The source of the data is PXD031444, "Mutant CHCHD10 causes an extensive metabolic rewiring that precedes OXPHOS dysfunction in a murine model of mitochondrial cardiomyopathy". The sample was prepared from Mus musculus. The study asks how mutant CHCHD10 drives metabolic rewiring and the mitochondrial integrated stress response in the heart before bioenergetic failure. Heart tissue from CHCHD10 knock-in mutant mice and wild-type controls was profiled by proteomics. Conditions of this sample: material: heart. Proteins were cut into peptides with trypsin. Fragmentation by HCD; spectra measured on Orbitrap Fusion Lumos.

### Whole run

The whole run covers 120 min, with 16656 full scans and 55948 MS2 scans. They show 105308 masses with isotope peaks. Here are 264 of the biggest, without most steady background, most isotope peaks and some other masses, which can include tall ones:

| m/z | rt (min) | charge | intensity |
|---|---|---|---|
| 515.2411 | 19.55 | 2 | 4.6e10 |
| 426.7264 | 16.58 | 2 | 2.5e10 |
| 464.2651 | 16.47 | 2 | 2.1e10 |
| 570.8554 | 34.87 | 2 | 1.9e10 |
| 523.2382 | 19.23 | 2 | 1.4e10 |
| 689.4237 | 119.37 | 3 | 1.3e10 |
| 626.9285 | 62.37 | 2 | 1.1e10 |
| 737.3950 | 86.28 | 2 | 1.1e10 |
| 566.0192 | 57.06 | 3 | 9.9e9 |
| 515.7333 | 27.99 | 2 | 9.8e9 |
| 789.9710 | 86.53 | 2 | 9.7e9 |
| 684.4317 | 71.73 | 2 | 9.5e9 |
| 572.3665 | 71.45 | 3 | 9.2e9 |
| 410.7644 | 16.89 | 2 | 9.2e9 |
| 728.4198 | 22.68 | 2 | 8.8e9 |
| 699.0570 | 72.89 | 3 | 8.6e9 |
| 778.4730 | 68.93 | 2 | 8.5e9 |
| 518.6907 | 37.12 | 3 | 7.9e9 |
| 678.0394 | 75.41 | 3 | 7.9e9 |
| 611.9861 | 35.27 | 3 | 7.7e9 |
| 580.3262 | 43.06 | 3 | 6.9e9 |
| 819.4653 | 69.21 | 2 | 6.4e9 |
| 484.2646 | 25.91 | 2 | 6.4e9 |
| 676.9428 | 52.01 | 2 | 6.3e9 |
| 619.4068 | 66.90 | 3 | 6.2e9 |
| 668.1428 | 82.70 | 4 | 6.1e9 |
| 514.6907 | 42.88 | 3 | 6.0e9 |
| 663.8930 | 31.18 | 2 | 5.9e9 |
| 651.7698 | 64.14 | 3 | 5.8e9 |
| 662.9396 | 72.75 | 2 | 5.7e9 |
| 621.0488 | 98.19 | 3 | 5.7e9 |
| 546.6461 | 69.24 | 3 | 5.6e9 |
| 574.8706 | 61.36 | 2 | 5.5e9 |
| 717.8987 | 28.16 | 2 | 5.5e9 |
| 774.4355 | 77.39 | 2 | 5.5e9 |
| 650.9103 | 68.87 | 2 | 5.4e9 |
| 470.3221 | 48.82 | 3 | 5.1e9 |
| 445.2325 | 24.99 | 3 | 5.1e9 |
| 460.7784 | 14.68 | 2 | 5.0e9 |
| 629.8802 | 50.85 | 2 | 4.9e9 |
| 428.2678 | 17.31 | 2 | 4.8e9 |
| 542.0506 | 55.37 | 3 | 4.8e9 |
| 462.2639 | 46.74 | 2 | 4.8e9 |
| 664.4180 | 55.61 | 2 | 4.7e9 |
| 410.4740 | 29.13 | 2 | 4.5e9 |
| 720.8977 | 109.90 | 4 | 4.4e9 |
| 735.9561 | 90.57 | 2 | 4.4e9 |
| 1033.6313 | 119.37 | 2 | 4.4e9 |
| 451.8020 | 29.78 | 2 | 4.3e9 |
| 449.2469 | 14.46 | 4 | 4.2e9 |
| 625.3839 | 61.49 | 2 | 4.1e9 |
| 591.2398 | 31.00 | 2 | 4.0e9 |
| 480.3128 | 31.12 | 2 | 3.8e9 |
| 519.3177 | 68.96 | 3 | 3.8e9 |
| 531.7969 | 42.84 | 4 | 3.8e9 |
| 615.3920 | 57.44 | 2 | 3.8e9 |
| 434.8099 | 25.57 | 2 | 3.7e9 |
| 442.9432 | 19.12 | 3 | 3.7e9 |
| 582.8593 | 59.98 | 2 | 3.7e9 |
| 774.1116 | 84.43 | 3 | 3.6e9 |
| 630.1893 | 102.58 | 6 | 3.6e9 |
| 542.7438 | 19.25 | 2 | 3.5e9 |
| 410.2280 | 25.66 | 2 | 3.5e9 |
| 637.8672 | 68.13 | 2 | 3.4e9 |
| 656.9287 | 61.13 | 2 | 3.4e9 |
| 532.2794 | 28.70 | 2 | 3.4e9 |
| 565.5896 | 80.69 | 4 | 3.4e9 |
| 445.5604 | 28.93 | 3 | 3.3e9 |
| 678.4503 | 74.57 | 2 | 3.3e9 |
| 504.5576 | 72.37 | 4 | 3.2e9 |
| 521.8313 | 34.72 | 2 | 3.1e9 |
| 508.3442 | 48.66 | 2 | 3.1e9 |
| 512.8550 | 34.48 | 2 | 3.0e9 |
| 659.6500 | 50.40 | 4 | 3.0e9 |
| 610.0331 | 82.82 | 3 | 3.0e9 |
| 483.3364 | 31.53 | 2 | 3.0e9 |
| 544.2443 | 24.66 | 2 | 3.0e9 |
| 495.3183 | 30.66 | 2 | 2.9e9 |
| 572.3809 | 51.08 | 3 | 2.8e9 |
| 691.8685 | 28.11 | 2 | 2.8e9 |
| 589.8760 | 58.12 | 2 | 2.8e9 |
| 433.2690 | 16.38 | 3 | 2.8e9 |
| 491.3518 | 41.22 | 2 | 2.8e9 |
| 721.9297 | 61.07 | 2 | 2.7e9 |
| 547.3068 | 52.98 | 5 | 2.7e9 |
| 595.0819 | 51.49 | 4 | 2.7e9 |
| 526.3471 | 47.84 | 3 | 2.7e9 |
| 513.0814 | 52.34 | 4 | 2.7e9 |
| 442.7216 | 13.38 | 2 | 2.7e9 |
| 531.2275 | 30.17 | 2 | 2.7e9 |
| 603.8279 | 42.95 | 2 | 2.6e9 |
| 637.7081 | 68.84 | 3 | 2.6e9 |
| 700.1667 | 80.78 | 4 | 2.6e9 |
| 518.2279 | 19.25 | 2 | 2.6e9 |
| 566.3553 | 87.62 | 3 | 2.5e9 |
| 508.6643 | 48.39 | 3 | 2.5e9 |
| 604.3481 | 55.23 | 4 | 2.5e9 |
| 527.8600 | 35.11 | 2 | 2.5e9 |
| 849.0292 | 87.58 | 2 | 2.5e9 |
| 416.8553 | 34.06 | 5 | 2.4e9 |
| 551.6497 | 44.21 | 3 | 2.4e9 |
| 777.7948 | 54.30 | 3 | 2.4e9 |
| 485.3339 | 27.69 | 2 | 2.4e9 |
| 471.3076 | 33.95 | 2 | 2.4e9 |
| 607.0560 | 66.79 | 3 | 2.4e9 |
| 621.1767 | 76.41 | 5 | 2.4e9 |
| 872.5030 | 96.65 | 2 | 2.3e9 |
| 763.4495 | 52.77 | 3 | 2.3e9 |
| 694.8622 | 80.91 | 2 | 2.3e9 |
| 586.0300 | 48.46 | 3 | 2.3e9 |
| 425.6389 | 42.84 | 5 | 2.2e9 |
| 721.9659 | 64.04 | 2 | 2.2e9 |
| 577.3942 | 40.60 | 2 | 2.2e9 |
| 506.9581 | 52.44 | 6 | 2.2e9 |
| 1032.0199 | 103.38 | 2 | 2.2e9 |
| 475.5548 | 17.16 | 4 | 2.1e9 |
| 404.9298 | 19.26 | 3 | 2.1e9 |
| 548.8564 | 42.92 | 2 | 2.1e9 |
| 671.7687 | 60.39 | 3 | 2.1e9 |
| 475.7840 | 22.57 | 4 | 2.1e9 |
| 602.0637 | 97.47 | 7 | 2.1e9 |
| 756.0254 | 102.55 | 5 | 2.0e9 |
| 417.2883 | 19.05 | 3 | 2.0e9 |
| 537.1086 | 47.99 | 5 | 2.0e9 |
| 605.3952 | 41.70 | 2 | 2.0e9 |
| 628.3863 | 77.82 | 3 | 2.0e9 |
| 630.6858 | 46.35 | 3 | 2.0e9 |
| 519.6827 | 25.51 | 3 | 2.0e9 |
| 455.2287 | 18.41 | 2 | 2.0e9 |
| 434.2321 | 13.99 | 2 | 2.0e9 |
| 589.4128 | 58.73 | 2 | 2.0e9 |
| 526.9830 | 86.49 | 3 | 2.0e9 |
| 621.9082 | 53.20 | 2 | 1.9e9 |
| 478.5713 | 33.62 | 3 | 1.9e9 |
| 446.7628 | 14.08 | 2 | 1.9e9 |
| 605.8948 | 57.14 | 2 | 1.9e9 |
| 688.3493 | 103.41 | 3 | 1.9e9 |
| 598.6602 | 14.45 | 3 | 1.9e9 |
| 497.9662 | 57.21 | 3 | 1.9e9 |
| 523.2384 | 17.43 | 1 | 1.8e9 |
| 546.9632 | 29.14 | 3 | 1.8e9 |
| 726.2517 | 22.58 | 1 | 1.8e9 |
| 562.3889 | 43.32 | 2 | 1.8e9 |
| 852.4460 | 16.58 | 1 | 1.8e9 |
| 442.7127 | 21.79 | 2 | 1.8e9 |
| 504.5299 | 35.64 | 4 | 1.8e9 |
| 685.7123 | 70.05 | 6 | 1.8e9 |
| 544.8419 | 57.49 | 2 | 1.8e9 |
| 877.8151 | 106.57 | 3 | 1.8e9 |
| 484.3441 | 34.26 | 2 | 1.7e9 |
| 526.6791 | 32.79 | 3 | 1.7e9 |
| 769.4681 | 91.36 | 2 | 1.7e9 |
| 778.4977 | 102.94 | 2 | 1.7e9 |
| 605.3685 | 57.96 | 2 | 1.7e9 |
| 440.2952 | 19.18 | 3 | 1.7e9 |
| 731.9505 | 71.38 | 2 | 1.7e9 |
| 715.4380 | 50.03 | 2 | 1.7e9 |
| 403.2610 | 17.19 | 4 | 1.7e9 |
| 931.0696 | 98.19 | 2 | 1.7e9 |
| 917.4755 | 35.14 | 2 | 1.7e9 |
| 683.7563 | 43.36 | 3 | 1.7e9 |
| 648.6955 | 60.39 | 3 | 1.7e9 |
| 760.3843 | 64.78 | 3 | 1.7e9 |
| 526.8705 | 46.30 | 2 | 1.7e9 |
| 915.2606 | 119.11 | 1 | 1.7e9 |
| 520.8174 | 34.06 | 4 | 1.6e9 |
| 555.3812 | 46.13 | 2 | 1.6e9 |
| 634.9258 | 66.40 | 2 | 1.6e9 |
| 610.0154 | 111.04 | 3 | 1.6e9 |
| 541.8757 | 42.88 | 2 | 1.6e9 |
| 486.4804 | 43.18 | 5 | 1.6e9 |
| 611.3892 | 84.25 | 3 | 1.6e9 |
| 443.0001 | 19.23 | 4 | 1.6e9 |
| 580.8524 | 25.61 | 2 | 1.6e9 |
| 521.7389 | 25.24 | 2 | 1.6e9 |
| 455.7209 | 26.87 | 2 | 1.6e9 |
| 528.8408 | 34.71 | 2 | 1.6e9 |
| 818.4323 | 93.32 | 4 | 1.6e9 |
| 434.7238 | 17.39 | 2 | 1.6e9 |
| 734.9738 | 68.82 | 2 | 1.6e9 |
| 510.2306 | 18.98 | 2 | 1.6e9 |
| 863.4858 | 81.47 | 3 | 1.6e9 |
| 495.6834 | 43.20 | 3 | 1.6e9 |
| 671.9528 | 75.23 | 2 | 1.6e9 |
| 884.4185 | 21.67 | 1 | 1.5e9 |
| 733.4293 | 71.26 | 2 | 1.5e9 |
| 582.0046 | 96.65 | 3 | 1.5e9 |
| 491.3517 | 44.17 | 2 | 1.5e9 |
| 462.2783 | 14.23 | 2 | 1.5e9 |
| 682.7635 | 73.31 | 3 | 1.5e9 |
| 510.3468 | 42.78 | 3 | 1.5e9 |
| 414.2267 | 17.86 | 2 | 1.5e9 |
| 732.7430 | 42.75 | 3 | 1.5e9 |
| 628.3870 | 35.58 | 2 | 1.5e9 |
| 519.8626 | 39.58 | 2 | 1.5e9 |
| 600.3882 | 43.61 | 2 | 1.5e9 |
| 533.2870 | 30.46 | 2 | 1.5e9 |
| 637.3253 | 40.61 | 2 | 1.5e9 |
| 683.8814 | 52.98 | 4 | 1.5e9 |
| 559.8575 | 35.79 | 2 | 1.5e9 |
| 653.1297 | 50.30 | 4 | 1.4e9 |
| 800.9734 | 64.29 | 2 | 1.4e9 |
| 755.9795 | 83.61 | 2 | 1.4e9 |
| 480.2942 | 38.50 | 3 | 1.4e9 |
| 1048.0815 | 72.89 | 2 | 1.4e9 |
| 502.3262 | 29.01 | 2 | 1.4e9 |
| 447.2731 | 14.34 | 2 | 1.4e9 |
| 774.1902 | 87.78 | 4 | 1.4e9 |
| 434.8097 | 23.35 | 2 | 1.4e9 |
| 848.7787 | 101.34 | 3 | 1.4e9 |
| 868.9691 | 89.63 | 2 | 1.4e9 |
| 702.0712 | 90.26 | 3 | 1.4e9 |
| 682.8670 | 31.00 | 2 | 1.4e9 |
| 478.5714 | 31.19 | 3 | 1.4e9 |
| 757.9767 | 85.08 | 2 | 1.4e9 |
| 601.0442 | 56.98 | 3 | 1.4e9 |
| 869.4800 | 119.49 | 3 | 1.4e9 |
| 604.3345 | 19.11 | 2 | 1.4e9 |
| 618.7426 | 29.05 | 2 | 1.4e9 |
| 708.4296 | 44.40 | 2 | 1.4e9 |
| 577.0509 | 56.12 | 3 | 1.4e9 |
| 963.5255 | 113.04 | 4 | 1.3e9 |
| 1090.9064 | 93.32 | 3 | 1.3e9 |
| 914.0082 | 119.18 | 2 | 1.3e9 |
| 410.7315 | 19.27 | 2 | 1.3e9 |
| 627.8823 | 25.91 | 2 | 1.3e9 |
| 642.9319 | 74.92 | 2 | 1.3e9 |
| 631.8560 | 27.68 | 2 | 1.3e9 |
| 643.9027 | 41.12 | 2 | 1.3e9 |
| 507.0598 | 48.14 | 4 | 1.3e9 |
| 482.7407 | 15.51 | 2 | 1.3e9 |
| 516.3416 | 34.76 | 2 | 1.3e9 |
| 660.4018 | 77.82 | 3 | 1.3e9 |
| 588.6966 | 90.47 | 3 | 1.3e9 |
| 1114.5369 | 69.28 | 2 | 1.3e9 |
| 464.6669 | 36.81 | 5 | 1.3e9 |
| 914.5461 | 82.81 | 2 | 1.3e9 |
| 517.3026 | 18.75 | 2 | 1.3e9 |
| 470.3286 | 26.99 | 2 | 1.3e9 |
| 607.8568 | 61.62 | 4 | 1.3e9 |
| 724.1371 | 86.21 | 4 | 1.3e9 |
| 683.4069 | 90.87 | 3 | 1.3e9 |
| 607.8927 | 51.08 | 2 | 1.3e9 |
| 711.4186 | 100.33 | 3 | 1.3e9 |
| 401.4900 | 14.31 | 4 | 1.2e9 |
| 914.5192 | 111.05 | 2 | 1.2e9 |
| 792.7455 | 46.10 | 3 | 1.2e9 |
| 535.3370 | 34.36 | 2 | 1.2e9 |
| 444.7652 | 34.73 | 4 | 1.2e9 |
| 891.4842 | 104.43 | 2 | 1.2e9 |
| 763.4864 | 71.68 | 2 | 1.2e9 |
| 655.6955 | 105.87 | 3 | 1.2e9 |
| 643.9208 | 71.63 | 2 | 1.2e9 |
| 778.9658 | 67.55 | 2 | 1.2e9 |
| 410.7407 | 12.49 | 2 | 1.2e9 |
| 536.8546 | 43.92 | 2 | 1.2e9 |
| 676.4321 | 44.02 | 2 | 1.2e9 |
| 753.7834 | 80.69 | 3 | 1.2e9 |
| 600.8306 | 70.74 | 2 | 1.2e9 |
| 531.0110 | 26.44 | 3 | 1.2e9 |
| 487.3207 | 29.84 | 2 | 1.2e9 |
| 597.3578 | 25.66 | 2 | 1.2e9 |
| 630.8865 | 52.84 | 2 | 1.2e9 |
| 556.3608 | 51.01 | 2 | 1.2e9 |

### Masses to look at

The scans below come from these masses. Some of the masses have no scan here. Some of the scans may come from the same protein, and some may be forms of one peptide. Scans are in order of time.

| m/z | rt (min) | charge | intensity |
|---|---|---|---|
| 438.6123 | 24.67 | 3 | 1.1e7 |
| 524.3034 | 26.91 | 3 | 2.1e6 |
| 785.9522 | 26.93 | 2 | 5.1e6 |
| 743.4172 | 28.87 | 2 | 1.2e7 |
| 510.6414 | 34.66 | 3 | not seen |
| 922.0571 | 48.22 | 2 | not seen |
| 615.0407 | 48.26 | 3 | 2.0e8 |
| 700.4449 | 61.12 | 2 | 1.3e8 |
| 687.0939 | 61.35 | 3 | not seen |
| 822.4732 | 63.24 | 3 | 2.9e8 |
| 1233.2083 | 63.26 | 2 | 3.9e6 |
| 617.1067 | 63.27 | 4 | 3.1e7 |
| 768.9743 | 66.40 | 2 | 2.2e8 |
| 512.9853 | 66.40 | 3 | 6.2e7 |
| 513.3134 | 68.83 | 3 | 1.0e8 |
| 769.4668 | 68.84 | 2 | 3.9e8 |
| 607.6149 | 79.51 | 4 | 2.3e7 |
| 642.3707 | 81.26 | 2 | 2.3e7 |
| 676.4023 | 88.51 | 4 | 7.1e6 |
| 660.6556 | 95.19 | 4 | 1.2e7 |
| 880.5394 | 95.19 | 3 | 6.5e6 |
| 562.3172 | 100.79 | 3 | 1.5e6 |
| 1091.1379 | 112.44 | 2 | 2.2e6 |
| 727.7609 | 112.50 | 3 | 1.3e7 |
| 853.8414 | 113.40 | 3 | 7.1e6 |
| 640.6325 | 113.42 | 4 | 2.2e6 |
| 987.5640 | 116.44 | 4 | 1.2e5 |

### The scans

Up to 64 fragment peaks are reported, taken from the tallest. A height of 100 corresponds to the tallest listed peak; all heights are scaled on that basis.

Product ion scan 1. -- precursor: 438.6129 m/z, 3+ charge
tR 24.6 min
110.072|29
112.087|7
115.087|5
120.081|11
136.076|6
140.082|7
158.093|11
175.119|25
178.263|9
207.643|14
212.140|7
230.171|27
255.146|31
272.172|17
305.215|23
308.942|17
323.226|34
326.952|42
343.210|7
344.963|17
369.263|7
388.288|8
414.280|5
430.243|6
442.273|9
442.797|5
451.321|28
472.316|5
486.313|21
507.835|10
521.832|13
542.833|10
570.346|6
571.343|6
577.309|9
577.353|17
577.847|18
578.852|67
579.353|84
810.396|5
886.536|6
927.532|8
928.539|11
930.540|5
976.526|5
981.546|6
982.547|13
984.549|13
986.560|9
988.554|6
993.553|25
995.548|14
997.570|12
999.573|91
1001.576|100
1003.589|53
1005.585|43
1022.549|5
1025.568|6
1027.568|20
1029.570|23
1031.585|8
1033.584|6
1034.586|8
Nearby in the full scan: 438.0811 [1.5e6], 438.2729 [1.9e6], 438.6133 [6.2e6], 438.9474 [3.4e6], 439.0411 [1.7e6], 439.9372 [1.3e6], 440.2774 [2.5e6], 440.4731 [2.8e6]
Ions assigned: 175.119 (y1 +R), 272.172 (y2 +P), 343.210 (y3 +A), 442.273 (y4 +V), 579.353 (y10 2+), 486.313 (b8 2+), 521.832 (b9 2+ +A), 158.093 (y1-NH3), 255.146 (y2-NH3), 120.081 (b2-NH3 2+), 112.087 (imm. R-NH3)
Top candidate: RVFLLRSVAPR
Match confidence: 0.95

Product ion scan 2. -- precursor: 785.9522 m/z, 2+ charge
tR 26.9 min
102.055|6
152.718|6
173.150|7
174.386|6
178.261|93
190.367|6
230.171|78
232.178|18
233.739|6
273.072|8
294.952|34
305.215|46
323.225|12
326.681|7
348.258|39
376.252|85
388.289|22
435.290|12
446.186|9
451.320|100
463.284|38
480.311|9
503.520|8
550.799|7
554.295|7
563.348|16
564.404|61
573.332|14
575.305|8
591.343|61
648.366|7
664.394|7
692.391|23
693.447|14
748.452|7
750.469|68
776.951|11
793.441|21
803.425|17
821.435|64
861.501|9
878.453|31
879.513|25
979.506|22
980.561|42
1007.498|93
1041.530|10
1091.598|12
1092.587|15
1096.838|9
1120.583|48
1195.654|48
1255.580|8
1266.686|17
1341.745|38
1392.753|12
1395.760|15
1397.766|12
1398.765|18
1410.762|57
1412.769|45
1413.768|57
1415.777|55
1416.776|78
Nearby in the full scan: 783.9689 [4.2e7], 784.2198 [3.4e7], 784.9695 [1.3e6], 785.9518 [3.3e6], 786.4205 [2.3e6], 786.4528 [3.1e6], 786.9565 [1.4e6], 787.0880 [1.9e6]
Ions assigned: 451.320 (y1 +K[TMTpro]), 564.404 (y2 +L), 693.447 (y3 +E), 750.469 (y4 +G), 879.513 (y5 +E), 980.561 (y6 +T), 1195.654 (y8 +SQ), 376.252 (b1 +[TMTpro]-A), 463.284 (b2 +S), 591.343 (b3 +Q), 692.391 (b4 +T), 821.435 (b5 +E), 878.453 (b6 +G), 1007.498 (b7 +E), 1120.583 (b8 +L), 861.501 (y5-H2O), 1091.598 (y7-NH3), 573.332 (b3-H2O), 803.425 (b5-H2O), 348.258 (a1), 435.290 (a2), 563.348 (a3), 664.394 (a4), 793.441 (a5), 979.506 (a7), 1092.587 (a8), 776.951 (precursor-H2O 2+), 446.186 (SQTE internal), 102.055 (imm. E), 305.215 (cleaved tag)
Top candidate: [TMTpro]-ASQTEGELK[TMTpro]
Match confidence: 0.99

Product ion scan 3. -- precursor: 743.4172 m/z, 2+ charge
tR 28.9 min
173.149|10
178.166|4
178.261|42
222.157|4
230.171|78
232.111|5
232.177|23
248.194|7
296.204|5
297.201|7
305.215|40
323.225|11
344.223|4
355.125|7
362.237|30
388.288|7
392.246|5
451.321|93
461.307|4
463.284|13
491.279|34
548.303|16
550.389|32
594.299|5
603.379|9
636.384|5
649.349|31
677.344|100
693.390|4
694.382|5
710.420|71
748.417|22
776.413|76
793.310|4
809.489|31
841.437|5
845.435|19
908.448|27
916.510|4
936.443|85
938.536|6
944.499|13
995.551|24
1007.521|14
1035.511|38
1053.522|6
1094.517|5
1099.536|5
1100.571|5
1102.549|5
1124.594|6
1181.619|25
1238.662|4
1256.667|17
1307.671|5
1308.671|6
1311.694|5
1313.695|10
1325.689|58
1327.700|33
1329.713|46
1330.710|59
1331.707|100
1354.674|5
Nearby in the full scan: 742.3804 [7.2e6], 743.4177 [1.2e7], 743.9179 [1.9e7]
Ions assigned: 451.321 (y1 +K[TMTpro]), 550.389 (y2 +V), 710.420 (y3 +C[Carbamidomethyl]), 809.489 (y4 +V), 938.536 (y5 +E), 995.551 (y6 +G), 1124.594 (y7 +E), 362.237 (b1 +[TMTpro]-G), 491.279 (b2 +E), 548.303 (b3 +G), 677.344 (b4 +E), 776.413 (b5 +V), 936.443 (b6 +C[Carbamidomethyl]), 1035.511 (b7 +V), 693.390 (y3-NH3), 463.284 (a2), 649.349 (a4), 748.417 (a5), 908.448 (a6), 1007.521 (a7), 305.215 (cleaved tag)
Top candidate: [TMTpro]-GEGEVC[Carbamidomethyl]VK[TMTpro]
Match confidence: 0.99

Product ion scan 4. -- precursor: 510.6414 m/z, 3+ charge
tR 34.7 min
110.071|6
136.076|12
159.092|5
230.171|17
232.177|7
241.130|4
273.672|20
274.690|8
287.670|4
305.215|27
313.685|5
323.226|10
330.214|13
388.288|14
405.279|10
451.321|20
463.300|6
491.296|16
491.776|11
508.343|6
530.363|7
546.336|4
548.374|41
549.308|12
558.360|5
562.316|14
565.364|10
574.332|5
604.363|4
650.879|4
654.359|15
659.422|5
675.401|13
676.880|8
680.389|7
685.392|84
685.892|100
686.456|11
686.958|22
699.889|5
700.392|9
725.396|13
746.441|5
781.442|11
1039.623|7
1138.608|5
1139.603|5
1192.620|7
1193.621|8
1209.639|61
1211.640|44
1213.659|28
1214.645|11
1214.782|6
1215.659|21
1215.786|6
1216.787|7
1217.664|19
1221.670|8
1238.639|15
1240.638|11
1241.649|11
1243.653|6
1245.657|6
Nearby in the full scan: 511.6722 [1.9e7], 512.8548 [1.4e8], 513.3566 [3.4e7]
Ions assigned: 451.321 (y1 +K[TMTpro]), 548.374 (y2 +P), 274.690 (y2 2+), 1039.623 (y6), 491.296 (b1 +[TMTpro]-W), 654.359 (b2 +Y), 725.396 (b3 +A), 491.776 (b5 2+ +TR), 530.363 (y2-H2O), 463.300 (a1), 136.076 (imm. Y), 159.092 (imm. W), 305.215 (cleaved tag)
Top candidate: [TMTpro]-WYATRPK[TMTpro]
Match confidence: 0.95

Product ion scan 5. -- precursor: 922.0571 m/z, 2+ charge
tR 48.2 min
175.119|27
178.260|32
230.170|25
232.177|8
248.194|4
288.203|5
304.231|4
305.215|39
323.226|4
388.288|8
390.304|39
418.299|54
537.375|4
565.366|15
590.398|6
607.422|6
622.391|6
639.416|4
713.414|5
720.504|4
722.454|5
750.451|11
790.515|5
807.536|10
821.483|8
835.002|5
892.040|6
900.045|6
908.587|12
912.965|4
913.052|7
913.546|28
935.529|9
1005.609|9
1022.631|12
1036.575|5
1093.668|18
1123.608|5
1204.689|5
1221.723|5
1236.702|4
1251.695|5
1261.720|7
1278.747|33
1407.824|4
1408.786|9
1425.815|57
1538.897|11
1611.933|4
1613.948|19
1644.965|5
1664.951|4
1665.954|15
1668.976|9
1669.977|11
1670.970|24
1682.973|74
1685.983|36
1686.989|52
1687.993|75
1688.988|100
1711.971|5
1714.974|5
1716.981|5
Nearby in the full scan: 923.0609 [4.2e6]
Ions assigned: 175.119 (y1 +R), 607.422 (y2 +K[TMTpro]), 720.504 (y3 +L), 807.536 (y4 +S), 908.587 (y5 +T), 1022.631 (y6 +N), 1093.668 (y7 +A), 1221.723 (y8 +Q), 1278.747 (y9 +G), 1425.815 (y10 +F), 713.414 (y10 2+), 418.299 (b1 +[TMTpro]-I), 565.366 (b2 +F), 622.391 (b3 +G), 750.451 (b4 +Q), 821.483 (b5 +A), 935.529 (b6 +N), 1036.575 (b7 +T), 1123.608 (b8 +S), 1236.702 (b9 +L), 835.002 (b10 2+ +K[TMTpro]), 590.398 (y2-NH3), 790.515 (y4-NH3), 1005.609 (y6-NH3), 1204.689 (y8-NH3), 1261.720 (y9-NH3), 1408.786 (y10-NH3), 390.304 (a1), 537.375 (a2), 722.454 (a4), 913.052 (precursor-H2O 2+), 913.546 (precursor-NH3 2+), 305.215 (cleaved tag)
Top candidate: [TMTpro]-IFGQANTSLK[TMTpro]R
Match confidence: 0.99

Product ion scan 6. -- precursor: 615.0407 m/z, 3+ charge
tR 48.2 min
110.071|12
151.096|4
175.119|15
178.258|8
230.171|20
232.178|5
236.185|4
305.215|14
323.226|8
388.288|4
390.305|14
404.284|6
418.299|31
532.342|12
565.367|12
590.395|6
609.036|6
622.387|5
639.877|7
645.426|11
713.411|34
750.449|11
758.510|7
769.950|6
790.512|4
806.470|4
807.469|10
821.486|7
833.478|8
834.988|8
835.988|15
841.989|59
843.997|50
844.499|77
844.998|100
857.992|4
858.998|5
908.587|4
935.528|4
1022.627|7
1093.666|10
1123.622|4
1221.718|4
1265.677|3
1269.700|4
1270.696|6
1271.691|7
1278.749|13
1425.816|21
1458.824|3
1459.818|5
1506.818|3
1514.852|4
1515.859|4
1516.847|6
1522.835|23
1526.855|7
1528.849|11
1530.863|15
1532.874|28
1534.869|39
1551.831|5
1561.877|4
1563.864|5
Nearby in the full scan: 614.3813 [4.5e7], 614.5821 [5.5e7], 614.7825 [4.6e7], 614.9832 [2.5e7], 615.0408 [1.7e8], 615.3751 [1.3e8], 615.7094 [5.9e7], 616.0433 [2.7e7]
Same neutral mass as scan 5, at another charge and at about the same time. The peaks in common include that scan's y1, y5, y6, y7, y8, y9, y10 and y10 2+.
Ions assigned: 175.119 (y1 +R), 908.587 (y5), 1022.627 (y6 +N), 1093.666 (y7 +A), 1221.718 (y8 +Q), 1278.749 (y9 +G), 639.877 (y9 2+), 1425.816 (y10 +F), 713.411 (y10 2+), 418.299 (b1 +[TMTpro]-I), 565.367 (b2 +F), 622.387 (b3 +G), 750.449 (b4 +Q), 821.486 (b5 +A), 935.528 (b6 +N), 590.395 (y2-NH3), 790.512 (y4-NH3), 390.305 (a1), 609.036 (precursor-H2O 3+), 305.215 (cleaved tag)
Top candidate: [TMTpro]-IFGQANTSLK[TMTpro]R
Match confidence: 0.99

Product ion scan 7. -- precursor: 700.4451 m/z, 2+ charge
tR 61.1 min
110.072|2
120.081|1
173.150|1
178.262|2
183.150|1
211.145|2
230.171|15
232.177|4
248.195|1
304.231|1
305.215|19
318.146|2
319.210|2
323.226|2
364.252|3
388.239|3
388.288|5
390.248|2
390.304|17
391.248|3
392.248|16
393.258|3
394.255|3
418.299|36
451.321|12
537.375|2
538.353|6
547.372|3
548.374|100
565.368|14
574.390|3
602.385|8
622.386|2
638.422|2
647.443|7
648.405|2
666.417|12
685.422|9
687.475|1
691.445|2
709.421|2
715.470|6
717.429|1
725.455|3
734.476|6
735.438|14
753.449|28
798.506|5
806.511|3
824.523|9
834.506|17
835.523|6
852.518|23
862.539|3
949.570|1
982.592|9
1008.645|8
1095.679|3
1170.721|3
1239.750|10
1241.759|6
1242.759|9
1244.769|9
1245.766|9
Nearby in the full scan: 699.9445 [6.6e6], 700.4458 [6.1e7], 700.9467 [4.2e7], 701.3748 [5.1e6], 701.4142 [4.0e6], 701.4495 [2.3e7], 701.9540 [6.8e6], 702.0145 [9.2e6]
Ions assigned: 451.321 (y1 +K[TMTpro]), 548.374 (y2 +P), 647.443 (y3 +V), 734.476 (y4 +S), 835.523 (y5 +T), 982.592 (y6 +F), 418.299 (b1 +[TMTpro]-I), 565.368 (b2 +F), 666.417 (b3 +T), 753.449 (b4 +S), 852.518 (b5 +V), 949.570 (b6 +P), 648.405 (b3-H2O), 735.438 (b4-H2O), 834.506 (b5-H2O), 390.304 (a1), 537.375 (a2), 638.422 (a3), 725.455 (a4), 824.523 (a5), 691.445 (precursor-H2O 2+), 120.081 (imm. F), 305.215 (cleaved tag)
Top candidate: [TMTpro]-IFTSVPK[TMTpro]
Match confidence: 0.99

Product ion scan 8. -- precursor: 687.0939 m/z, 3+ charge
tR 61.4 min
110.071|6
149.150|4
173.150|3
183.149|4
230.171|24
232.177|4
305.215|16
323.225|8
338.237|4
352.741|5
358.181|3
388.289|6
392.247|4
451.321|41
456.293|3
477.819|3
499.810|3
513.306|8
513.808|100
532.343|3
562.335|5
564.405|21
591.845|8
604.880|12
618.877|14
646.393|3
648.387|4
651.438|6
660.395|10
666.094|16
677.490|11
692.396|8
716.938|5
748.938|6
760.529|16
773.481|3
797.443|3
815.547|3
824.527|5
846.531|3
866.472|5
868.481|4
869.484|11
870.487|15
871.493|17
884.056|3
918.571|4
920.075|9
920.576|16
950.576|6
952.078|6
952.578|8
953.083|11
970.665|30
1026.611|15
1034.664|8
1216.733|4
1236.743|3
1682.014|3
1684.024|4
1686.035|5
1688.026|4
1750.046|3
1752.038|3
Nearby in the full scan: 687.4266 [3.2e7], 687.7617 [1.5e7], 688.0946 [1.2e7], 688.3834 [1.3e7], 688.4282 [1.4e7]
Ions assigned: 451.321 (y1 +K[TMTpro]), 564.405 (y2 +L), 651.438 (y3 +S), 591.845 (b5 2+), 648.387 (b6 2+ +I), 305.215 (cleaved tag)
Top candidate: [TMTpro]-K[TMTpro]C[Carbamidomethyl]GVEIISLK[TMTpro]
Match confidence: 0.90
Likely co-fragmented peptide: [TMTpro]-SK[TMTpro]SDPIM[Oxidation]LLK[TMTpro], charge 3, m/z 687.43; its peaks: 677.490 (y3), 824.527 (y4), 1026.611 (b4), 1034.664 (y6), 1236.743 (b6)

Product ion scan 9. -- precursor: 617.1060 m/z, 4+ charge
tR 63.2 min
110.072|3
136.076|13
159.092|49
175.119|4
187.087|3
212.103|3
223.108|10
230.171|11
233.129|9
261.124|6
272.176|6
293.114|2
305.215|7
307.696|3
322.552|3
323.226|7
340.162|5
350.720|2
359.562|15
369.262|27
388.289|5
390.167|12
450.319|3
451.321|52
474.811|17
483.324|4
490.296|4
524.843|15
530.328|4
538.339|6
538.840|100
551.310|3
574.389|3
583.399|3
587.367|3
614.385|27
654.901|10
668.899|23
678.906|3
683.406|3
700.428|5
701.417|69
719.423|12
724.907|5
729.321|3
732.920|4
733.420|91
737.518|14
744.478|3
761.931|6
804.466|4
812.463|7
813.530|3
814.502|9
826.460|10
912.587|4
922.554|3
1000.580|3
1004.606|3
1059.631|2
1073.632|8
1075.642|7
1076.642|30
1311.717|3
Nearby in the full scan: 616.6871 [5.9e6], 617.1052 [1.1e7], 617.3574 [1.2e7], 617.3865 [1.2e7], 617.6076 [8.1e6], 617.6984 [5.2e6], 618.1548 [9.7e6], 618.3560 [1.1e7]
Ions assigned: 451.321 (y1 +K[TMTpro]), 614.385 (y2 +Y), 307.696 (y2 2+), 701.417 (y3 +S), 814.502 (y4 +I), 1000.580 (y5 +W), 737.518 (b1 +[TMTpro]-K[TMTpro]), 369.262 (b1 2+), 474.811 (b3 2+ +PN), 538.840 (b4 2+ +Q), 587.367 (b5 2+ +P), 668.899 (b6 2+ +Y), 733.420 (b7 2+ +E), 826.460 (b8 2+ +W), 683.406 (y3-H2O), 530.328 (b4-NH3 2+), 724.907 (b7-NH3 2+), 212.103 (PN internal), 233.129 (PY-CO internal), 261.124 (PY internal), 293.114 (YE internal), 340.162 (PNQ internal), 390.167 (PYE internal), 729.321 (PNQPYE internal), 136.076 (imm. Y), 159.092 (imm. W), 305.215 (cleaved tag)
Top candidate: [TMTpro]-K[TMTpro]PNQPYEWISYK[TMTpro]
Match confidence: 0.99

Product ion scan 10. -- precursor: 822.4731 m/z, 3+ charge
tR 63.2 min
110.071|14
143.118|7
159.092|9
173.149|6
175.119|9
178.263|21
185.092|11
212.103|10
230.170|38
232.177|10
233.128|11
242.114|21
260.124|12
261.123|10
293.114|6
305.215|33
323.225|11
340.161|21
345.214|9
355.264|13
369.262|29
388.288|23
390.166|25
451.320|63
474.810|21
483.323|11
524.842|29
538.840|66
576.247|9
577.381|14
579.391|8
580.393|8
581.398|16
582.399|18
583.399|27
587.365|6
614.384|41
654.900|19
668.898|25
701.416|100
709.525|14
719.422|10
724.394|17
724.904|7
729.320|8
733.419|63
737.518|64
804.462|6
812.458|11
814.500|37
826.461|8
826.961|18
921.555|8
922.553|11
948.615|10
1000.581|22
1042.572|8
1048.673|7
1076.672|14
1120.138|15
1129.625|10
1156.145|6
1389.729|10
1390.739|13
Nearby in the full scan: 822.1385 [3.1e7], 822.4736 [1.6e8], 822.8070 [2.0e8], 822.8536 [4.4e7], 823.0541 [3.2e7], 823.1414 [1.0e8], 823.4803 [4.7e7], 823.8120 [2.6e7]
Same neutral mass as scan 9, in a different charge state and at about the same time. Shared peaks include that scan's b6 2+, b7 2+, b8 2+, y1, y2, y3, y4 and y5.
Ions assigned: 451.320 (y1 +K[TMTpro]), 614.384 (y2 +Y), 701.416 (y3 +S), 814.500 (y4 +I), 1000.581 (y5 +W), 1129.625 (y6 +E), 1389.729 (y8 +PY), 737.518 (b1 +[TMTpro]-K[TMTpro]), 369.262 (b1 2+), 948.615 (b3 +PN), 474.810 (b3 2+), 1076.672 (b4 +Q), 538.840 (b4 2+), 587.365 (b5 2+ +P), 668.898 (b6 2+ +Y), 733.419 (b7 2+ +E), 826.461 (b8 2+ +W), 724.904 (b7-NH3 2+), 709.525 (a1), 1048.673 (a4), 212.103 (PN internal), 233.128 (PY-CO internal), 261.123 (PY internal), 293.114 (YE internal), 340.161 (PNQ internal), 390.166 (PYE internal), 576.247 (PYEW internal), 729.320 (PNQPYE internal), 159.092 (imm. W), 305.215 (cleaved tag), 1390.739 (y8 isotope)
Top candidate: [TMTpro]-K[TMTpro]PNQPYEWISYK[TMTpro]
Match confidence: 0.99

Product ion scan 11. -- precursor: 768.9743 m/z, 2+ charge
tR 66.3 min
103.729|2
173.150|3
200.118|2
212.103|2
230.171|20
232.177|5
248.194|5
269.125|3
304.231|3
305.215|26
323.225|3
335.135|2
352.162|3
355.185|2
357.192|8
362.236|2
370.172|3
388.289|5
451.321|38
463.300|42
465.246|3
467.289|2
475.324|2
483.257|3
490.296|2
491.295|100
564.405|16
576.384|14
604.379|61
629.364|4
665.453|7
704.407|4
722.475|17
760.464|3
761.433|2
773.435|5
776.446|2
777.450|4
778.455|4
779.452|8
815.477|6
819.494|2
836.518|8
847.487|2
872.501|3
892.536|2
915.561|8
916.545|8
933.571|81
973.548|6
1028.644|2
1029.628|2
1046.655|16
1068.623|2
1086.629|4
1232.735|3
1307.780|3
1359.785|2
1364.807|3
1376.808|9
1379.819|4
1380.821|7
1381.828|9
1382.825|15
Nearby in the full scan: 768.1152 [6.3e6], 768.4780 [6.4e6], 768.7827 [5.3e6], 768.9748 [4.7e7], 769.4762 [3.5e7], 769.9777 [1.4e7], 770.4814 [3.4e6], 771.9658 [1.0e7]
Ions assigned: 451.321 (y1 +K[TMTpro]), 564.405 (y2 +L), 665.453 (y3 +T), 722.475 (y4 +G), 836.518 (y5 +N), 933.571 (y6 +P), 467.289 (y6 2+), 1046.655 (y7 +L), 491.295 (b1 +[TMTpro]-W), 604.379 (b2 +L), 815.477 (b4 +PN), 872.501 (b5 +G), 973.548 (b6 +T), 1086.629 (b7 +L), 819.494 (y5-NH3), 915.561 (y6-H2O), 916.545 (y6-NH3), 1028.644 (y7-H2O), 1029.628 (y7-NH3), 1068.623 (b7-H2O), 463.300 (a1), 576.384 (a2), 760.464 (precursor-NH3 2+), 212.103 (PN internal), 269.125 (PNG internal), 370.172 (PNGT internal), 483.257 (PNGTL internal), 305.215 (cleaved tag)
Top candidate: [TMTpro]-WLPNGTLK[TMTpro]
Match confidence: 0.99

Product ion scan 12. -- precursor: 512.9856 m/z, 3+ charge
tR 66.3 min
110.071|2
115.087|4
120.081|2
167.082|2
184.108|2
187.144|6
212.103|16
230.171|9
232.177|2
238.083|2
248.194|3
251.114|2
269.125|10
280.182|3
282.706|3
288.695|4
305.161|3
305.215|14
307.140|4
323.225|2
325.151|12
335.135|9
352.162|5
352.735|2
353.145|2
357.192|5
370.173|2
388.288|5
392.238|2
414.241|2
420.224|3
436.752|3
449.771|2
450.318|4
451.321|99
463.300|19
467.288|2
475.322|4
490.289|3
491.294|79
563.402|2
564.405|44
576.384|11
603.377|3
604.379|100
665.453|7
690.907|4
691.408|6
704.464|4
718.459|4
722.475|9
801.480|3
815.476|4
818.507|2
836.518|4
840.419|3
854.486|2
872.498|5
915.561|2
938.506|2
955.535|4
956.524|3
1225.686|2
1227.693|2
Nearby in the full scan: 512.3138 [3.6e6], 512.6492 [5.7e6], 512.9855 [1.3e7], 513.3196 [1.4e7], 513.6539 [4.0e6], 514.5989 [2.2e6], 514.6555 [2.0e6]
The same neutral mass as scan 11, at another charge and at about the same time. Recurring here: scan 11's b4, b5, y1, y2, y3, y4, y5 and y6 2+.
Ions assigned: 451.321 (y1 +K[TMTpro]), 564.405 (y2 +L), 282.706 (y2 2+), 665.453 (y3 +T), 722.475 (y4 +G), 836.518 (y5 +N), 467.288 (y6 2+ +P), 491.294 (b1 +[TMTpro]-W), 604.379 (b2 +L), 815.476 (b4 +PN), 872.498 (b5 +G), 704.464 (y4-H2O), 352.735 (y4-H2O 2+), 818.507 (y5-H2O), 915.561 (y6-H2O), 854.486 (b5-H2O), 955.535 (b6-H2O), 956.524 (b6-NH3), 463.300 (a1), 576.384 (a2), 184.108 (PN-CO internal), 212.103 (PN internal), 269.125 (PNG internal), 370.173 (PNGT internal), 305.215 (cleaved tag)
Top candidate: [TMTpro]-WLPNGTLK[TMTpro]
Match confidence: 0.99

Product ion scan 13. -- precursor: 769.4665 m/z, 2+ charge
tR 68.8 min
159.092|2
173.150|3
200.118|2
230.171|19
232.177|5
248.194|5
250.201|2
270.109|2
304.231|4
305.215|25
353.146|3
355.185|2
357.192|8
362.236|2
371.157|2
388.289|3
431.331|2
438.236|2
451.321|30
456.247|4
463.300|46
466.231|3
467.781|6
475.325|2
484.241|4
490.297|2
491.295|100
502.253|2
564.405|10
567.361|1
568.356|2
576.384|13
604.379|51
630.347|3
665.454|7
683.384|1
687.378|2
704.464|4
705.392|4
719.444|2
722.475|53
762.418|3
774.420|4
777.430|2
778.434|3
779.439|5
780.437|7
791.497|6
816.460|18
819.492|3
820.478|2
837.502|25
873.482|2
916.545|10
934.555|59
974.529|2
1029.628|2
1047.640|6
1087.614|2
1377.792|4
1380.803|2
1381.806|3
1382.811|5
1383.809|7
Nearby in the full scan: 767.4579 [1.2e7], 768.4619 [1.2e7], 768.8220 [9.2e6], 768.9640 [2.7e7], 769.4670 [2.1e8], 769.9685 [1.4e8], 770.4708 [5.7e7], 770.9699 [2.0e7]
Compared with scan 12, this peptide measures about 0.98 Da heavier. The peaks in common include scan 12's b1, b2, y1, y2, y3 and y4. Moved by the same mass, divided by the ion's charge: that scan's b4 to 816.460, b5 to 873.482, y5 to 837.502, y6 2+ to 467.781.
Ions assigned: 451.321 (y1 +K[TMTpro]), 564.405 (y2 +L), 665.454 (y3 +T), 722.475 (y4 +G), 837.502 (y5 +N[Deamidated]), 934.555 (y6 +P), 467.781 (y6 2+), 1047.640 (y7 +L), 491.295 (b1 +[TMTpro]-W), 604.379 (b2 +L), 816.460 (b4 +PN[Deamidated]), 873.482 (b5 +G), 974.529 (b6 +T), 1087.614 (b7 +L), 704.464 (y4-H2O), 819.492 (y5-H2O), 820.478 (y5-NH3), 916.545 (y6-H2O), 1029.628 (y7-H2O), 463.300 (a1), 576.384 (a2), 270.109 (PN[Deamidated]G internal), 371.157 (PN[Deamidated]GT internal), 484.241 (PN[Deamidated]GTL internal), 159.092 (imm. W), 305.215 (cleaved tag)
Top candidate: [TMTpro]-WLPN[Deamidated]GTLK[TMTpro]
Match confidence: 0.99

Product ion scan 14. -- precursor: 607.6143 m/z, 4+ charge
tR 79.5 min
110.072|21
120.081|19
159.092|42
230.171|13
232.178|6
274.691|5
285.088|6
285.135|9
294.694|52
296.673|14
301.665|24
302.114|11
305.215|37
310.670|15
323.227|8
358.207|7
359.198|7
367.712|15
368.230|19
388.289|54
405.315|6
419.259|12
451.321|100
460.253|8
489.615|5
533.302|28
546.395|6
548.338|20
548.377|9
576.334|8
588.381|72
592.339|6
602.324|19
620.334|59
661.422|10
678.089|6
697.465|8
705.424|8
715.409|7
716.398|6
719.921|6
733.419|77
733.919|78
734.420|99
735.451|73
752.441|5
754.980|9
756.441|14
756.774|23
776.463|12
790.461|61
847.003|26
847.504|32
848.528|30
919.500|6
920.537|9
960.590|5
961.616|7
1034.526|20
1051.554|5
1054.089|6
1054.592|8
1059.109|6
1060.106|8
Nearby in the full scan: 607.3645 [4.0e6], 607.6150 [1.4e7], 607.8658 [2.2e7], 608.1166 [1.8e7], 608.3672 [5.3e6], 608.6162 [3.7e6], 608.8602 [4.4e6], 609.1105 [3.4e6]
Ions assigned: 451.321 (y1 +K[TMTpro]), 588.381 (y2 +H), 294.694 (y2 2+), 735.451 (y3 +F), 368.230 (y3 2+), 848.528 (y4 +I), 961.616 (y5 +L), 697.465 (y6 2+ +K[TMTpro]), 754.980 (y7 2+ +D), 419.259 (b1 +[TMTpro]-N), 533.302 (b2 +N), 620.334 (b3 +S), 733.419 (b4 +L), 919.500 (b5 +W), 1034.526 (b6 +D), 733.919 (b7 2+ +K[TMTpro]), 790.461 (b8 2+ +L), 847.003 (b9 2+ +I), 920.537 (b10 2+ +F), 602.324 (b3-H2O), 715.409 (b4-H2O), 716.398 (b4-NH3), 592.339 (a3), 705.424 (a4), 285.135 (FH internal), 302.114 (WD internal), 546.395 (K[TMTpro]L internal), 548.338 (DK[TMTpro] internal), 661.422 (DK[TMTpro]L internal), 734.420 (WDK[TMTpro] internal), 847.504 (LWDK[TMTpro] internal), 110.072 (imm. H), 120.081 (imm. F), 159.092 (imm. W), 305.215 (cleaved tag)
Top candidate: [TMTpro]-NNSLWDK[TMTpro]LIFHK[TMTpro]
Match confidence: 0.99

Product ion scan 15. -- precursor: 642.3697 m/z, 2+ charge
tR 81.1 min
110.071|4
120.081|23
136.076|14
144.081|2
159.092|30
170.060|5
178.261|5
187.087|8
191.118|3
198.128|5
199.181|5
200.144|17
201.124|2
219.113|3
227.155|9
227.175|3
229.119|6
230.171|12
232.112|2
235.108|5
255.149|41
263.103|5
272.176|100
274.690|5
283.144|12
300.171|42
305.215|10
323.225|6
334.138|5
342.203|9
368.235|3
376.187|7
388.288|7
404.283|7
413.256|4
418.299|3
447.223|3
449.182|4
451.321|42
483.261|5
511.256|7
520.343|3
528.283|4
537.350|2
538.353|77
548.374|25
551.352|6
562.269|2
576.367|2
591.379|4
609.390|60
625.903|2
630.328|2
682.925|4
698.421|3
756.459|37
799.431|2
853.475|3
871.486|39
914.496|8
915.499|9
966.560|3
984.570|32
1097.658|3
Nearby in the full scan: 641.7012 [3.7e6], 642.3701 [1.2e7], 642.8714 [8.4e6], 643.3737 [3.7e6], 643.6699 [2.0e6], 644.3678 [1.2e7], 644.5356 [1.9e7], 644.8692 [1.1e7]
Ions assigned: 451.321 (y1 +K[TMTpro]), 538.353 (y2 +S), 609.390 (y3 +A), 756.459 (y4 +F), 871.486 (y5 +D), 984.570 (y6 +L), 1097.658 (y7 +L), 300.171 (b2 +WL), 413.256 (b3 +L), 528.283 (b4 +D), 520.343 (y2-H2O), 591.379 (y3-H2O), 853.475 (y5-H2O), 966.560 (y6-H2O), 272.176 (a2), 191.118 (FA-CO internal), 199.181 (LL-CO internal), 201.124 (LD-CO internal), 219.113 (FA internal), 227.175 (LL internal), 229.119 (LD internal), 235.108 (DF-CO internal), 263.103 (DF internal), 334.138 (DFA internal), 342.203 (LLD internal), 376.187 (LDF internal), 447.223 (LDFA internal), 120.081 (imm. F), 159.092 (imm. W), 305.215 (cleaved tag)
Top candidate: WLLDFASK[TMTpro]
Match confidence: 0.99

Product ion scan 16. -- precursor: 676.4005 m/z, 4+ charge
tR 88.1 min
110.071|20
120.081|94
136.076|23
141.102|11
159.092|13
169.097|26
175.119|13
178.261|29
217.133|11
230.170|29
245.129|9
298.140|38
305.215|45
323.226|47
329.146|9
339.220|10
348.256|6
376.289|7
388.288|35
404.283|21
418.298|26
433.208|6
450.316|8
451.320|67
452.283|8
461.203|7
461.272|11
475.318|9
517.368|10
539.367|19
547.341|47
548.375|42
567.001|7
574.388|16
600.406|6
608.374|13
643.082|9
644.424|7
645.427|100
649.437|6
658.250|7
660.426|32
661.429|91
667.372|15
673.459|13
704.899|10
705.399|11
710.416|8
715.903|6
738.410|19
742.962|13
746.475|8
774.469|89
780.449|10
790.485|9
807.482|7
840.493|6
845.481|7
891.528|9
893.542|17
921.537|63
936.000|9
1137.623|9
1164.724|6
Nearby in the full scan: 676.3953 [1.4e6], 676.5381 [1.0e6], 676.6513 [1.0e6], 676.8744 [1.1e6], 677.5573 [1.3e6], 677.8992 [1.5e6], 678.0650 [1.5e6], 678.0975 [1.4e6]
Ions assigned: 451.320 (y1 +K[TMTpro]), 548.375 (y2 +P), 645.427 (y3 +P), 539.367 (y4 2+ +K[TMTpro]), 661.429 (y6 2+ +PF), 742.962 (y7 2+ +Y), 807.482 (y8 2+ +E), 891.528 (y10 2+ +PA), 418.298 (b1 +[TMTpro]-I), 547.341 (b2 +E), 660.426 (b3 +I), 774.469 (b4 +N), 921.537 (b5 +F), 746.475 (a4), 893.542 (a5), 141.102 (PA-CO internal), 169.097 (PA internal), 217.133 (FP-CO internal), 245.129 (FP internal), 298.140 (PAE internal), 461.203 (PAEY internal), 840.493 (YPFK[TMTpro] internal), 120.081 (imm. F), 136.076 (imm. Y), 305.215 (cleaved tag)
Top candidate: [TMTpro]-IEINFPAEYPFK[TMTpro]PPK[TMTpro]
Match confidence: 0.99

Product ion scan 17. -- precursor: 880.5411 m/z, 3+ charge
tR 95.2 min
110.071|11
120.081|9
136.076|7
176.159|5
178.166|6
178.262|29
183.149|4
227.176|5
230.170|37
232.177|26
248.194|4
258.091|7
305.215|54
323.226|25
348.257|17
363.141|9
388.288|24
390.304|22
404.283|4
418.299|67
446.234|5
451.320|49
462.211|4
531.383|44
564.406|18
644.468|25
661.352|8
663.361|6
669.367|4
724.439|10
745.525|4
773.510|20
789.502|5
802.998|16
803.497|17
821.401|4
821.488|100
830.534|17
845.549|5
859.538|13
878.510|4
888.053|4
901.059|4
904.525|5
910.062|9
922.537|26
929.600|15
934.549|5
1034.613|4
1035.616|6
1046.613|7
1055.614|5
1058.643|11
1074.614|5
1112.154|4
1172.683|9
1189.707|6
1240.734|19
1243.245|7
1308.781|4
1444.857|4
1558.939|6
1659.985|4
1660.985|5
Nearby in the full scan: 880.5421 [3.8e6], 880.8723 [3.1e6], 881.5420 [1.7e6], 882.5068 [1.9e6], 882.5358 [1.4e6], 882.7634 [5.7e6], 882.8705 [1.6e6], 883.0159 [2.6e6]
Ions assigned: 451.320 (y1 +K[TMTpro]), 564.406 (y2 +L), 724.439 (y3 +C[Carbamidomethyl]), 821.488 (y4 +P), 922.537 (y5 +T), 1035.616 (y6 +L), 418.299 (b1 +[TMTpro]-L), 531.383 (b2 +L), 644.468 (b3 +L), 773.510 (b4 +E), 830.534 (b5 +G), 929.600 (b6 +V), 1058.643 (b7 +E), 1172.683 (b8 +N), 802.998 (b9 2+ +K[TMTpro]), 859.538 (b10 2+ +L), 910.062 (b11 2+ +T), 904.525 (y5-H2O), 1046.613 (y13-NH3 2+), 901.059 (b11-H2O 2+), 390.304 (a1), 227.176 (LL internal), 258.091 (PC[Carbamidomethyl] internal), 305.215 (cleaved tag), 803.497 (b9 2+ isotope)
Top candidate: [TMTpro]-LLLEGVENK[TMTpro]LTPC[Carbamidomethyl]LK[TMTpro]
Match confidence: 0.99

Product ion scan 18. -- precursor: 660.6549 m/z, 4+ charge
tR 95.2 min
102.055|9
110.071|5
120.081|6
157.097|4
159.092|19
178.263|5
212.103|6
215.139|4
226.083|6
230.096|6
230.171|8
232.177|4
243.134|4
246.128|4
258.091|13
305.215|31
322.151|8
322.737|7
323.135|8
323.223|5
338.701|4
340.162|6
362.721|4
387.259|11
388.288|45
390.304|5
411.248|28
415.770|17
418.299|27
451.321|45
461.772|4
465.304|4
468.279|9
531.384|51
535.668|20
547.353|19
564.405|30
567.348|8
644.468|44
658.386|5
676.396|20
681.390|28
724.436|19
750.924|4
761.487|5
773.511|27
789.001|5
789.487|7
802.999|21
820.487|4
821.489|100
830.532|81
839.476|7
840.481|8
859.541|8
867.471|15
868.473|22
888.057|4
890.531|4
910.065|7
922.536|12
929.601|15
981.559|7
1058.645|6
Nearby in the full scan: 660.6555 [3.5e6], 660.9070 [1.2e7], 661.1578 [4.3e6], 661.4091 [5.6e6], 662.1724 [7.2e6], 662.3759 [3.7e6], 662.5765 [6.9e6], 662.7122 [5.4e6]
The same neutral mass as scan 17, at another charge and at about the same time. The peaks in common include that scan's b9 2+, b10 2+, b11 2+, y1, y2, y3, y4 and y5.
Ions assigned: 451.321 (y1 +K[TMTpro]), 564.405 (y2 +L), 724.436 (y3 +C[Carbamidomethyl]), 362.721 (y3 2+), 821.489 (y4 +P), 411.248 (y4 2+), 922.536 (y5 +T), 461.772 (y5 2+), 418.299 (b1 +[TMTpro]-L), 531.384 (b2 +L), 644.468 (b3 +L), 773.511 (b4 +E), 830.532 (b5 +G), 929.601 (b6 +V), 1058.645 (b7 +E), 802.999 (b9 2+ +NK[TMTpro]), 859.541 (b10 2+ +L), 910.065 (b11 2+ +T), 390.304 (a1), 157.097 (GV internal), 215.139 (LT internal), 230.096 (PC[Carbamidomethyl]-CO internal), 243.134 (LE internal), 258.091 (PC[Carbamidomethyl] internal), 547.353 (NK[TMTpro] internal), 658.386 (ENK[TMTpro]-H2O internal), 676.396 (ENK[TMTpro] internal), 761.487 (NK[TMTpro]LT internal), 102.055 (imm. E), 305.215 (cleaved tag)
Top candidate: [TMTpro]-LLLEGVENK[TMTpro]LTPC[Carbamidomethyl]LK[TMTpro]
Match confidence: 0.99

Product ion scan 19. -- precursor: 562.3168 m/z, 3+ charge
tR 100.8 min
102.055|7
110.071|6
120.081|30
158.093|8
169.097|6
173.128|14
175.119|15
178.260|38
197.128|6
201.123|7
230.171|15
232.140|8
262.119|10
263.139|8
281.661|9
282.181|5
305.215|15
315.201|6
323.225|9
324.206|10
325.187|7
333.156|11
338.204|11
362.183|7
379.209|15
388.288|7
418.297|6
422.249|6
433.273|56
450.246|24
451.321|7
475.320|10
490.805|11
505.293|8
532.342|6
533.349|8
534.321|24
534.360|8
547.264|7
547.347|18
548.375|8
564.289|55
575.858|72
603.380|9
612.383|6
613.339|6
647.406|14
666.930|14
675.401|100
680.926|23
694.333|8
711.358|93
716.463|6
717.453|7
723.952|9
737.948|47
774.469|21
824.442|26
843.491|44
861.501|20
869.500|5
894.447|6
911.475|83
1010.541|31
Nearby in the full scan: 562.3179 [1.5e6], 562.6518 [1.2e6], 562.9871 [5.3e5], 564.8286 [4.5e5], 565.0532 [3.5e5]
Ions assigned: 175.119 (y1 +R), 232.140 (y2 +G), 379.209 (y3 +F), 450.246 (y4 +A), 564.289 (y5 +N), 711.358 (y6 +F), 824.442 (y7 +L), 911.475 (y8 +S), 1010.541 (y9 +V), 433.273 (b1 +[TMTpro]-Q), 675.401 (b3 +EI), 774.469 (b4 +V), 861.501 (b5 +S), 158.093 (y1-NH3), 362.183 (y3-NH3), 547.264 (y5-NH3), 694.333 (y6-NH3), 894.447 (y8-NH3), 843.491 (b5-H2O), 534.321 (a2), 647.406 (a3), 173.128 (SL-CO internal), 201.123 (SL internal), 262.119 (FN internal), 333.156 (FNA internal), 102.055 (imm. E), 120.081 (imm. F), 305.215 (cleaved tag)
Top candidate: [TMTpro]-QEIVSLFNAFGR
Match confidence: 0.99

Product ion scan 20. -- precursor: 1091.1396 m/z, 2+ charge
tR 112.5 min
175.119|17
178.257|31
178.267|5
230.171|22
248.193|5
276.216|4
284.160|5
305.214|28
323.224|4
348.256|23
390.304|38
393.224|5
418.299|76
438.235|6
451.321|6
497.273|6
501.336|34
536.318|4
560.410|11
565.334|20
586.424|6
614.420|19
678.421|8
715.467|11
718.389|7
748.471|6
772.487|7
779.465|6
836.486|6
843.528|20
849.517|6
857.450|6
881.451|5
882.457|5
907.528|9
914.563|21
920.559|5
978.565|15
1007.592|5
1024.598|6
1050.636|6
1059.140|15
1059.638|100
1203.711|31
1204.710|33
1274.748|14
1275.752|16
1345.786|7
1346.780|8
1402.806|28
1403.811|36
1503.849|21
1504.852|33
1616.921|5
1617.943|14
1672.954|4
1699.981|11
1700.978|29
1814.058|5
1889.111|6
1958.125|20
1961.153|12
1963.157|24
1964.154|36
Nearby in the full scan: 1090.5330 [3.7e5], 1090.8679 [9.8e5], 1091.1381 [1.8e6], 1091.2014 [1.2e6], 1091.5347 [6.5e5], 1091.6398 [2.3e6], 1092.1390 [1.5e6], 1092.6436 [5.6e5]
Ions assigned: 175.119 (y1 +R), 536.318 (y4 +TFL), 748.471 (y6 +VL), 849.517 (y7 +T), 920.559 (y8 +A), 1007.592 (y9 +S), 1203.711 (y11 +PV), 1274.748 (y12 +A), 1345.786 (y13 +A), 1402.806 (y14 +G), 1503.849 (y15 +T), 1616.921 (y16 +I), 418.299 (b1 +[TMTpro]-L), 565.334 (b2 +M[Oxidation]), 678.421 (b3 +I), 779.465 (b4 +T), 836.486 (b5 +G), 907.528 (b6 +A), 978.565 (b7 +A), 1699.981 (y17-CH4SO), 501.336 (b2-CH4SO), 614.420 (b3-CH4SO), 715.467 (b4-CH4SO), 772.487 (b5-CH4SO), 843.528 (b6-CH4SO), 914.563 (b7-CH4SO), 390.304 (a1), 1059.140 (precursor-CH4SO 2+), 284.160 (PVS internal), 305.214 (cleaved tag), 1204.710 (y11 isotope), 1275.752 (y12 isotope), 1346.780 (y13 isotope), 1403.811 (y14 isotope), 1504.852 (y15 isotope)
Top candidate: [TMTpro]-LM[Oxidation]ITGAAPVSATVLTFLR
Match confidence: 0.99

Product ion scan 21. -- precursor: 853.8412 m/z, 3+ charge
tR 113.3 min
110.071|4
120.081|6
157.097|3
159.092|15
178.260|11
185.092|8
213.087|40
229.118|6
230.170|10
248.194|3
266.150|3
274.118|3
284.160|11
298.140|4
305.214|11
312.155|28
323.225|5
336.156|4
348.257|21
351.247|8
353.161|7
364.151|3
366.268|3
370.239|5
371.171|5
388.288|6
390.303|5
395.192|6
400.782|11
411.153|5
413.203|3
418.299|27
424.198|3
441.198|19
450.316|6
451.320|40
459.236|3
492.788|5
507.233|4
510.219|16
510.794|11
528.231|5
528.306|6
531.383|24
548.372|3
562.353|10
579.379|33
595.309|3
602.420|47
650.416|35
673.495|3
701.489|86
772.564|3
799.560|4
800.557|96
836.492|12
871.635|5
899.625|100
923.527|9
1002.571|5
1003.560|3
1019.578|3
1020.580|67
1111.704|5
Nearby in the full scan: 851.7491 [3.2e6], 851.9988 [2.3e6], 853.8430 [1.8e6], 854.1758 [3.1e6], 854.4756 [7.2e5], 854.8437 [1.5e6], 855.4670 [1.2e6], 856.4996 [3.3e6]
Ions assigned: 451.320 (y1 +K[TMTpro]), 579.379 (y2 +Q), 650.416 (y3 +A), 836.492 (y4 +W), 923.527 (y5 +S), 1020.580 (y6 +P), 510.794 (y6 2+), 418.299 (b1 +[TMTpro]-L), 531.383 (b2 +I), 602.420 (b3 +A), 701.489 (b4 +V), 800.557 (b5 +V), 899.625 (b6 +V), 1111.704 (b8 +PD), 562.353 (y2-NH3), 1002.571 (y6-H2O), 1003.560 (y6-NH3), 390.303 (a1), 673.495 (a4), 772.564 (a5), 871.635 (a6), 157.097 (PS-CO internal), 185.092 (PS internal), 213.087 (PD internal), 229.118 (VE internal), 274.118 (SW internal), 312.155 (VPD internal), 353.161 (PSW-H2O internal), 371.171 (PSW internal), 441.198 (PDVE internal), 528.231 (PDVES internal), 159.092 (imm. W), 305.214 (cleaved tag)
Top candidate: [TMTpro]-LIAVVVPDVESLPSWAQK[TMTpro]
Match confidence: 0.99

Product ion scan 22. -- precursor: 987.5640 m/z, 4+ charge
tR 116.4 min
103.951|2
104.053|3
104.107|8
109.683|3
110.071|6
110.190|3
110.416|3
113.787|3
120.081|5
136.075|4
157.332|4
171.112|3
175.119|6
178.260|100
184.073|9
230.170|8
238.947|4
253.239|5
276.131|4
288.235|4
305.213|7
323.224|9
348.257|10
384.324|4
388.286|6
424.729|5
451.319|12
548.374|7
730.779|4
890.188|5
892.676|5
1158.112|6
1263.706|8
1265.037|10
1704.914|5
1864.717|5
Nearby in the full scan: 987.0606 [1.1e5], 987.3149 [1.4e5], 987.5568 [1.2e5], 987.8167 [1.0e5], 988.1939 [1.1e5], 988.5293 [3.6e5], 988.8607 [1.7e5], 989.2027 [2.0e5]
Ions assigned: none
Top candidate: none found

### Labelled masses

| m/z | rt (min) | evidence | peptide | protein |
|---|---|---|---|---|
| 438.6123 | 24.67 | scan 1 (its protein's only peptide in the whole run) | RVFLLRSVAPR | Prodh (rests on one peptide) |
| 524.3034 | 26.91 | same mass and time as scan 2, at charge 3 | [TMTpro]-ASQTEGELK[TMTpro] | Bola3 |
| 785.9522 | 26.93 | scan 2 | [TMTpro]-ASQTEGELK[TMTpro] | Bola3 |
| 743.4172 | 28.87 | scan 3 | [TMTpro]-GEGEVC[Carbamidomethyl]VK[TMTpro] | Acsl1 |
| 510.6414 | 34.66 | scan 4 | [TMTpro]-WYATRPK[TMTpro] | Acsl1 |
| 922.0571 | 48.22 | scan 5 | [TMTpro]-IFGQANTSLK[TMTpro]R | Acsl1 |
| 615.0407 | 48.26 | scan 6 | [TMTpro]-IFGQANTSLK[TMTpro]R | Acsl1 |
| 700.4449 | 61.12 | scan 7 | [TMTpro]-IFTSVPK[TMTpro] | Bola3 |
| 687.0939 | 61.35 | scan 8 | [TMTpro]-K[TMTpro]C[Carbamidomethyl]GVEIISLK[TMTpro] | Acsl1 |
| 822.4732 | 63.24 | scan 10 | [TMTpro]-K[TMTpro]PNQPYEWISYK[TMTpro] | Acsl1 |
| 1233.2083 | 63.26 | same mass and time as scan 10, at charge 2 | [TMTpro]-K[TMTpro]PNQPYEWISYK[TMTpro] | Acsl1 |
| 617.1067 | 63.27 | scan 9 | [TMTpro]-K[TMTpro]PNQPYEWISYK[TMTpro] | Acsl1 |
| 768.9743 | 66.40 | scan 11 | [TMTpro]-WLPNGTLK[TMTpro] | Acsl1 (or a close relative) |
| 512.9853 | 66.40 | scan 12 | [TMTpro]-WLPNGTLK[TMTpro] | Acsl1 (or a close relative) |
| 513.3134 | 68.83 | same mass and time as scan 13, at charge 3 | [TMTpro]-WLPN[Deamidated]GTLK[TMTpro] | Acsl1 (or a close relative) |
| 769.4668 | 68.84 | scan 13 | [TMTpro]-WLPN[Deamidated]GTLK[TMTpro] | Acsl1 (or a close relative) |
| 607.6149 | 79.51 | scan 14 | [TMTpro]-NNSLWDK[TMTpro]LIFHK[TMTpro] | Acsl1 |
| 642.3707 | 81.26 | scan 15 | WLLDFASK[TMTpro] | Acsl1 |
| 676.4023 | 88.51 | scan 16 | [TMTpro]-IEINFPAEYPFK[TMTpro]PPK[TMTpro] | Ube2l3 |
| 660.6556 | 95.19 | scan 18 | [TMTpro]-LLLEGVENK[TMTpro]LTPC[Carbamidomethyl]LK[TMTpro] | Acsl1 |
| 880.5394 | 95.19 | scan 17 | [TMTpro]-LLLEGVENK[TMTpro]LTPC[Carbamidomethyl]LK[TMTpro] | Acsl1 |
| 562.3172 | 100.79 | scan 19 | [TMTpro]-QEIVSLFNAFGR | Ero1a |
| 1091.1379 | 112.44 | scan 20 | [TMTpro]-LM[Oxidation]ITGAAPVSATVLTFLR | Acsl1 |
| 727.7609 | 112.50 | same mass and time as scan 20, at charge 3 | [TMTpro]-LM[Oxidation]ITGAAPVSATVLTFLR | Acsl1 |
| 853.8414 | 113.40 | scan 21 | [TMTpro]-LIAVVVPDVESLPSWAQK[TMTpro] | Acsl1 |
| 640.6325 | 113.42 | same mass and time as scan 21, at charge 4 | [TMTpro]-LIAVVVPDVESLPSWAQK[TMTpro] | Acsl1 |
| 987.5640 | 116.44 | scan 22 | unknown | - |

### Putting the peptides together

- Scans 2 and 7: 2 peptides of BolA-like protein 3 (Bola3, Q8CEI1). These scans cover residues 30-38 and 103-109 of its 110 residues.
- Scans 3, 4, 5, 6, 8, 9, 10, 11, 12, 13, 14, 15, 17, 18, 20 and 21: 11 peptides of Long-chain-fatty-acid--CoA ligase 1 (Acsl1, P41216). These scans cover residues 43-49, 114-125, 209-223, 241-250, 378-396, 409-420, 431-448, 505-512, 545-552 and 598-615 of its 699 residues. 1 of the peptides could also come from a close relative.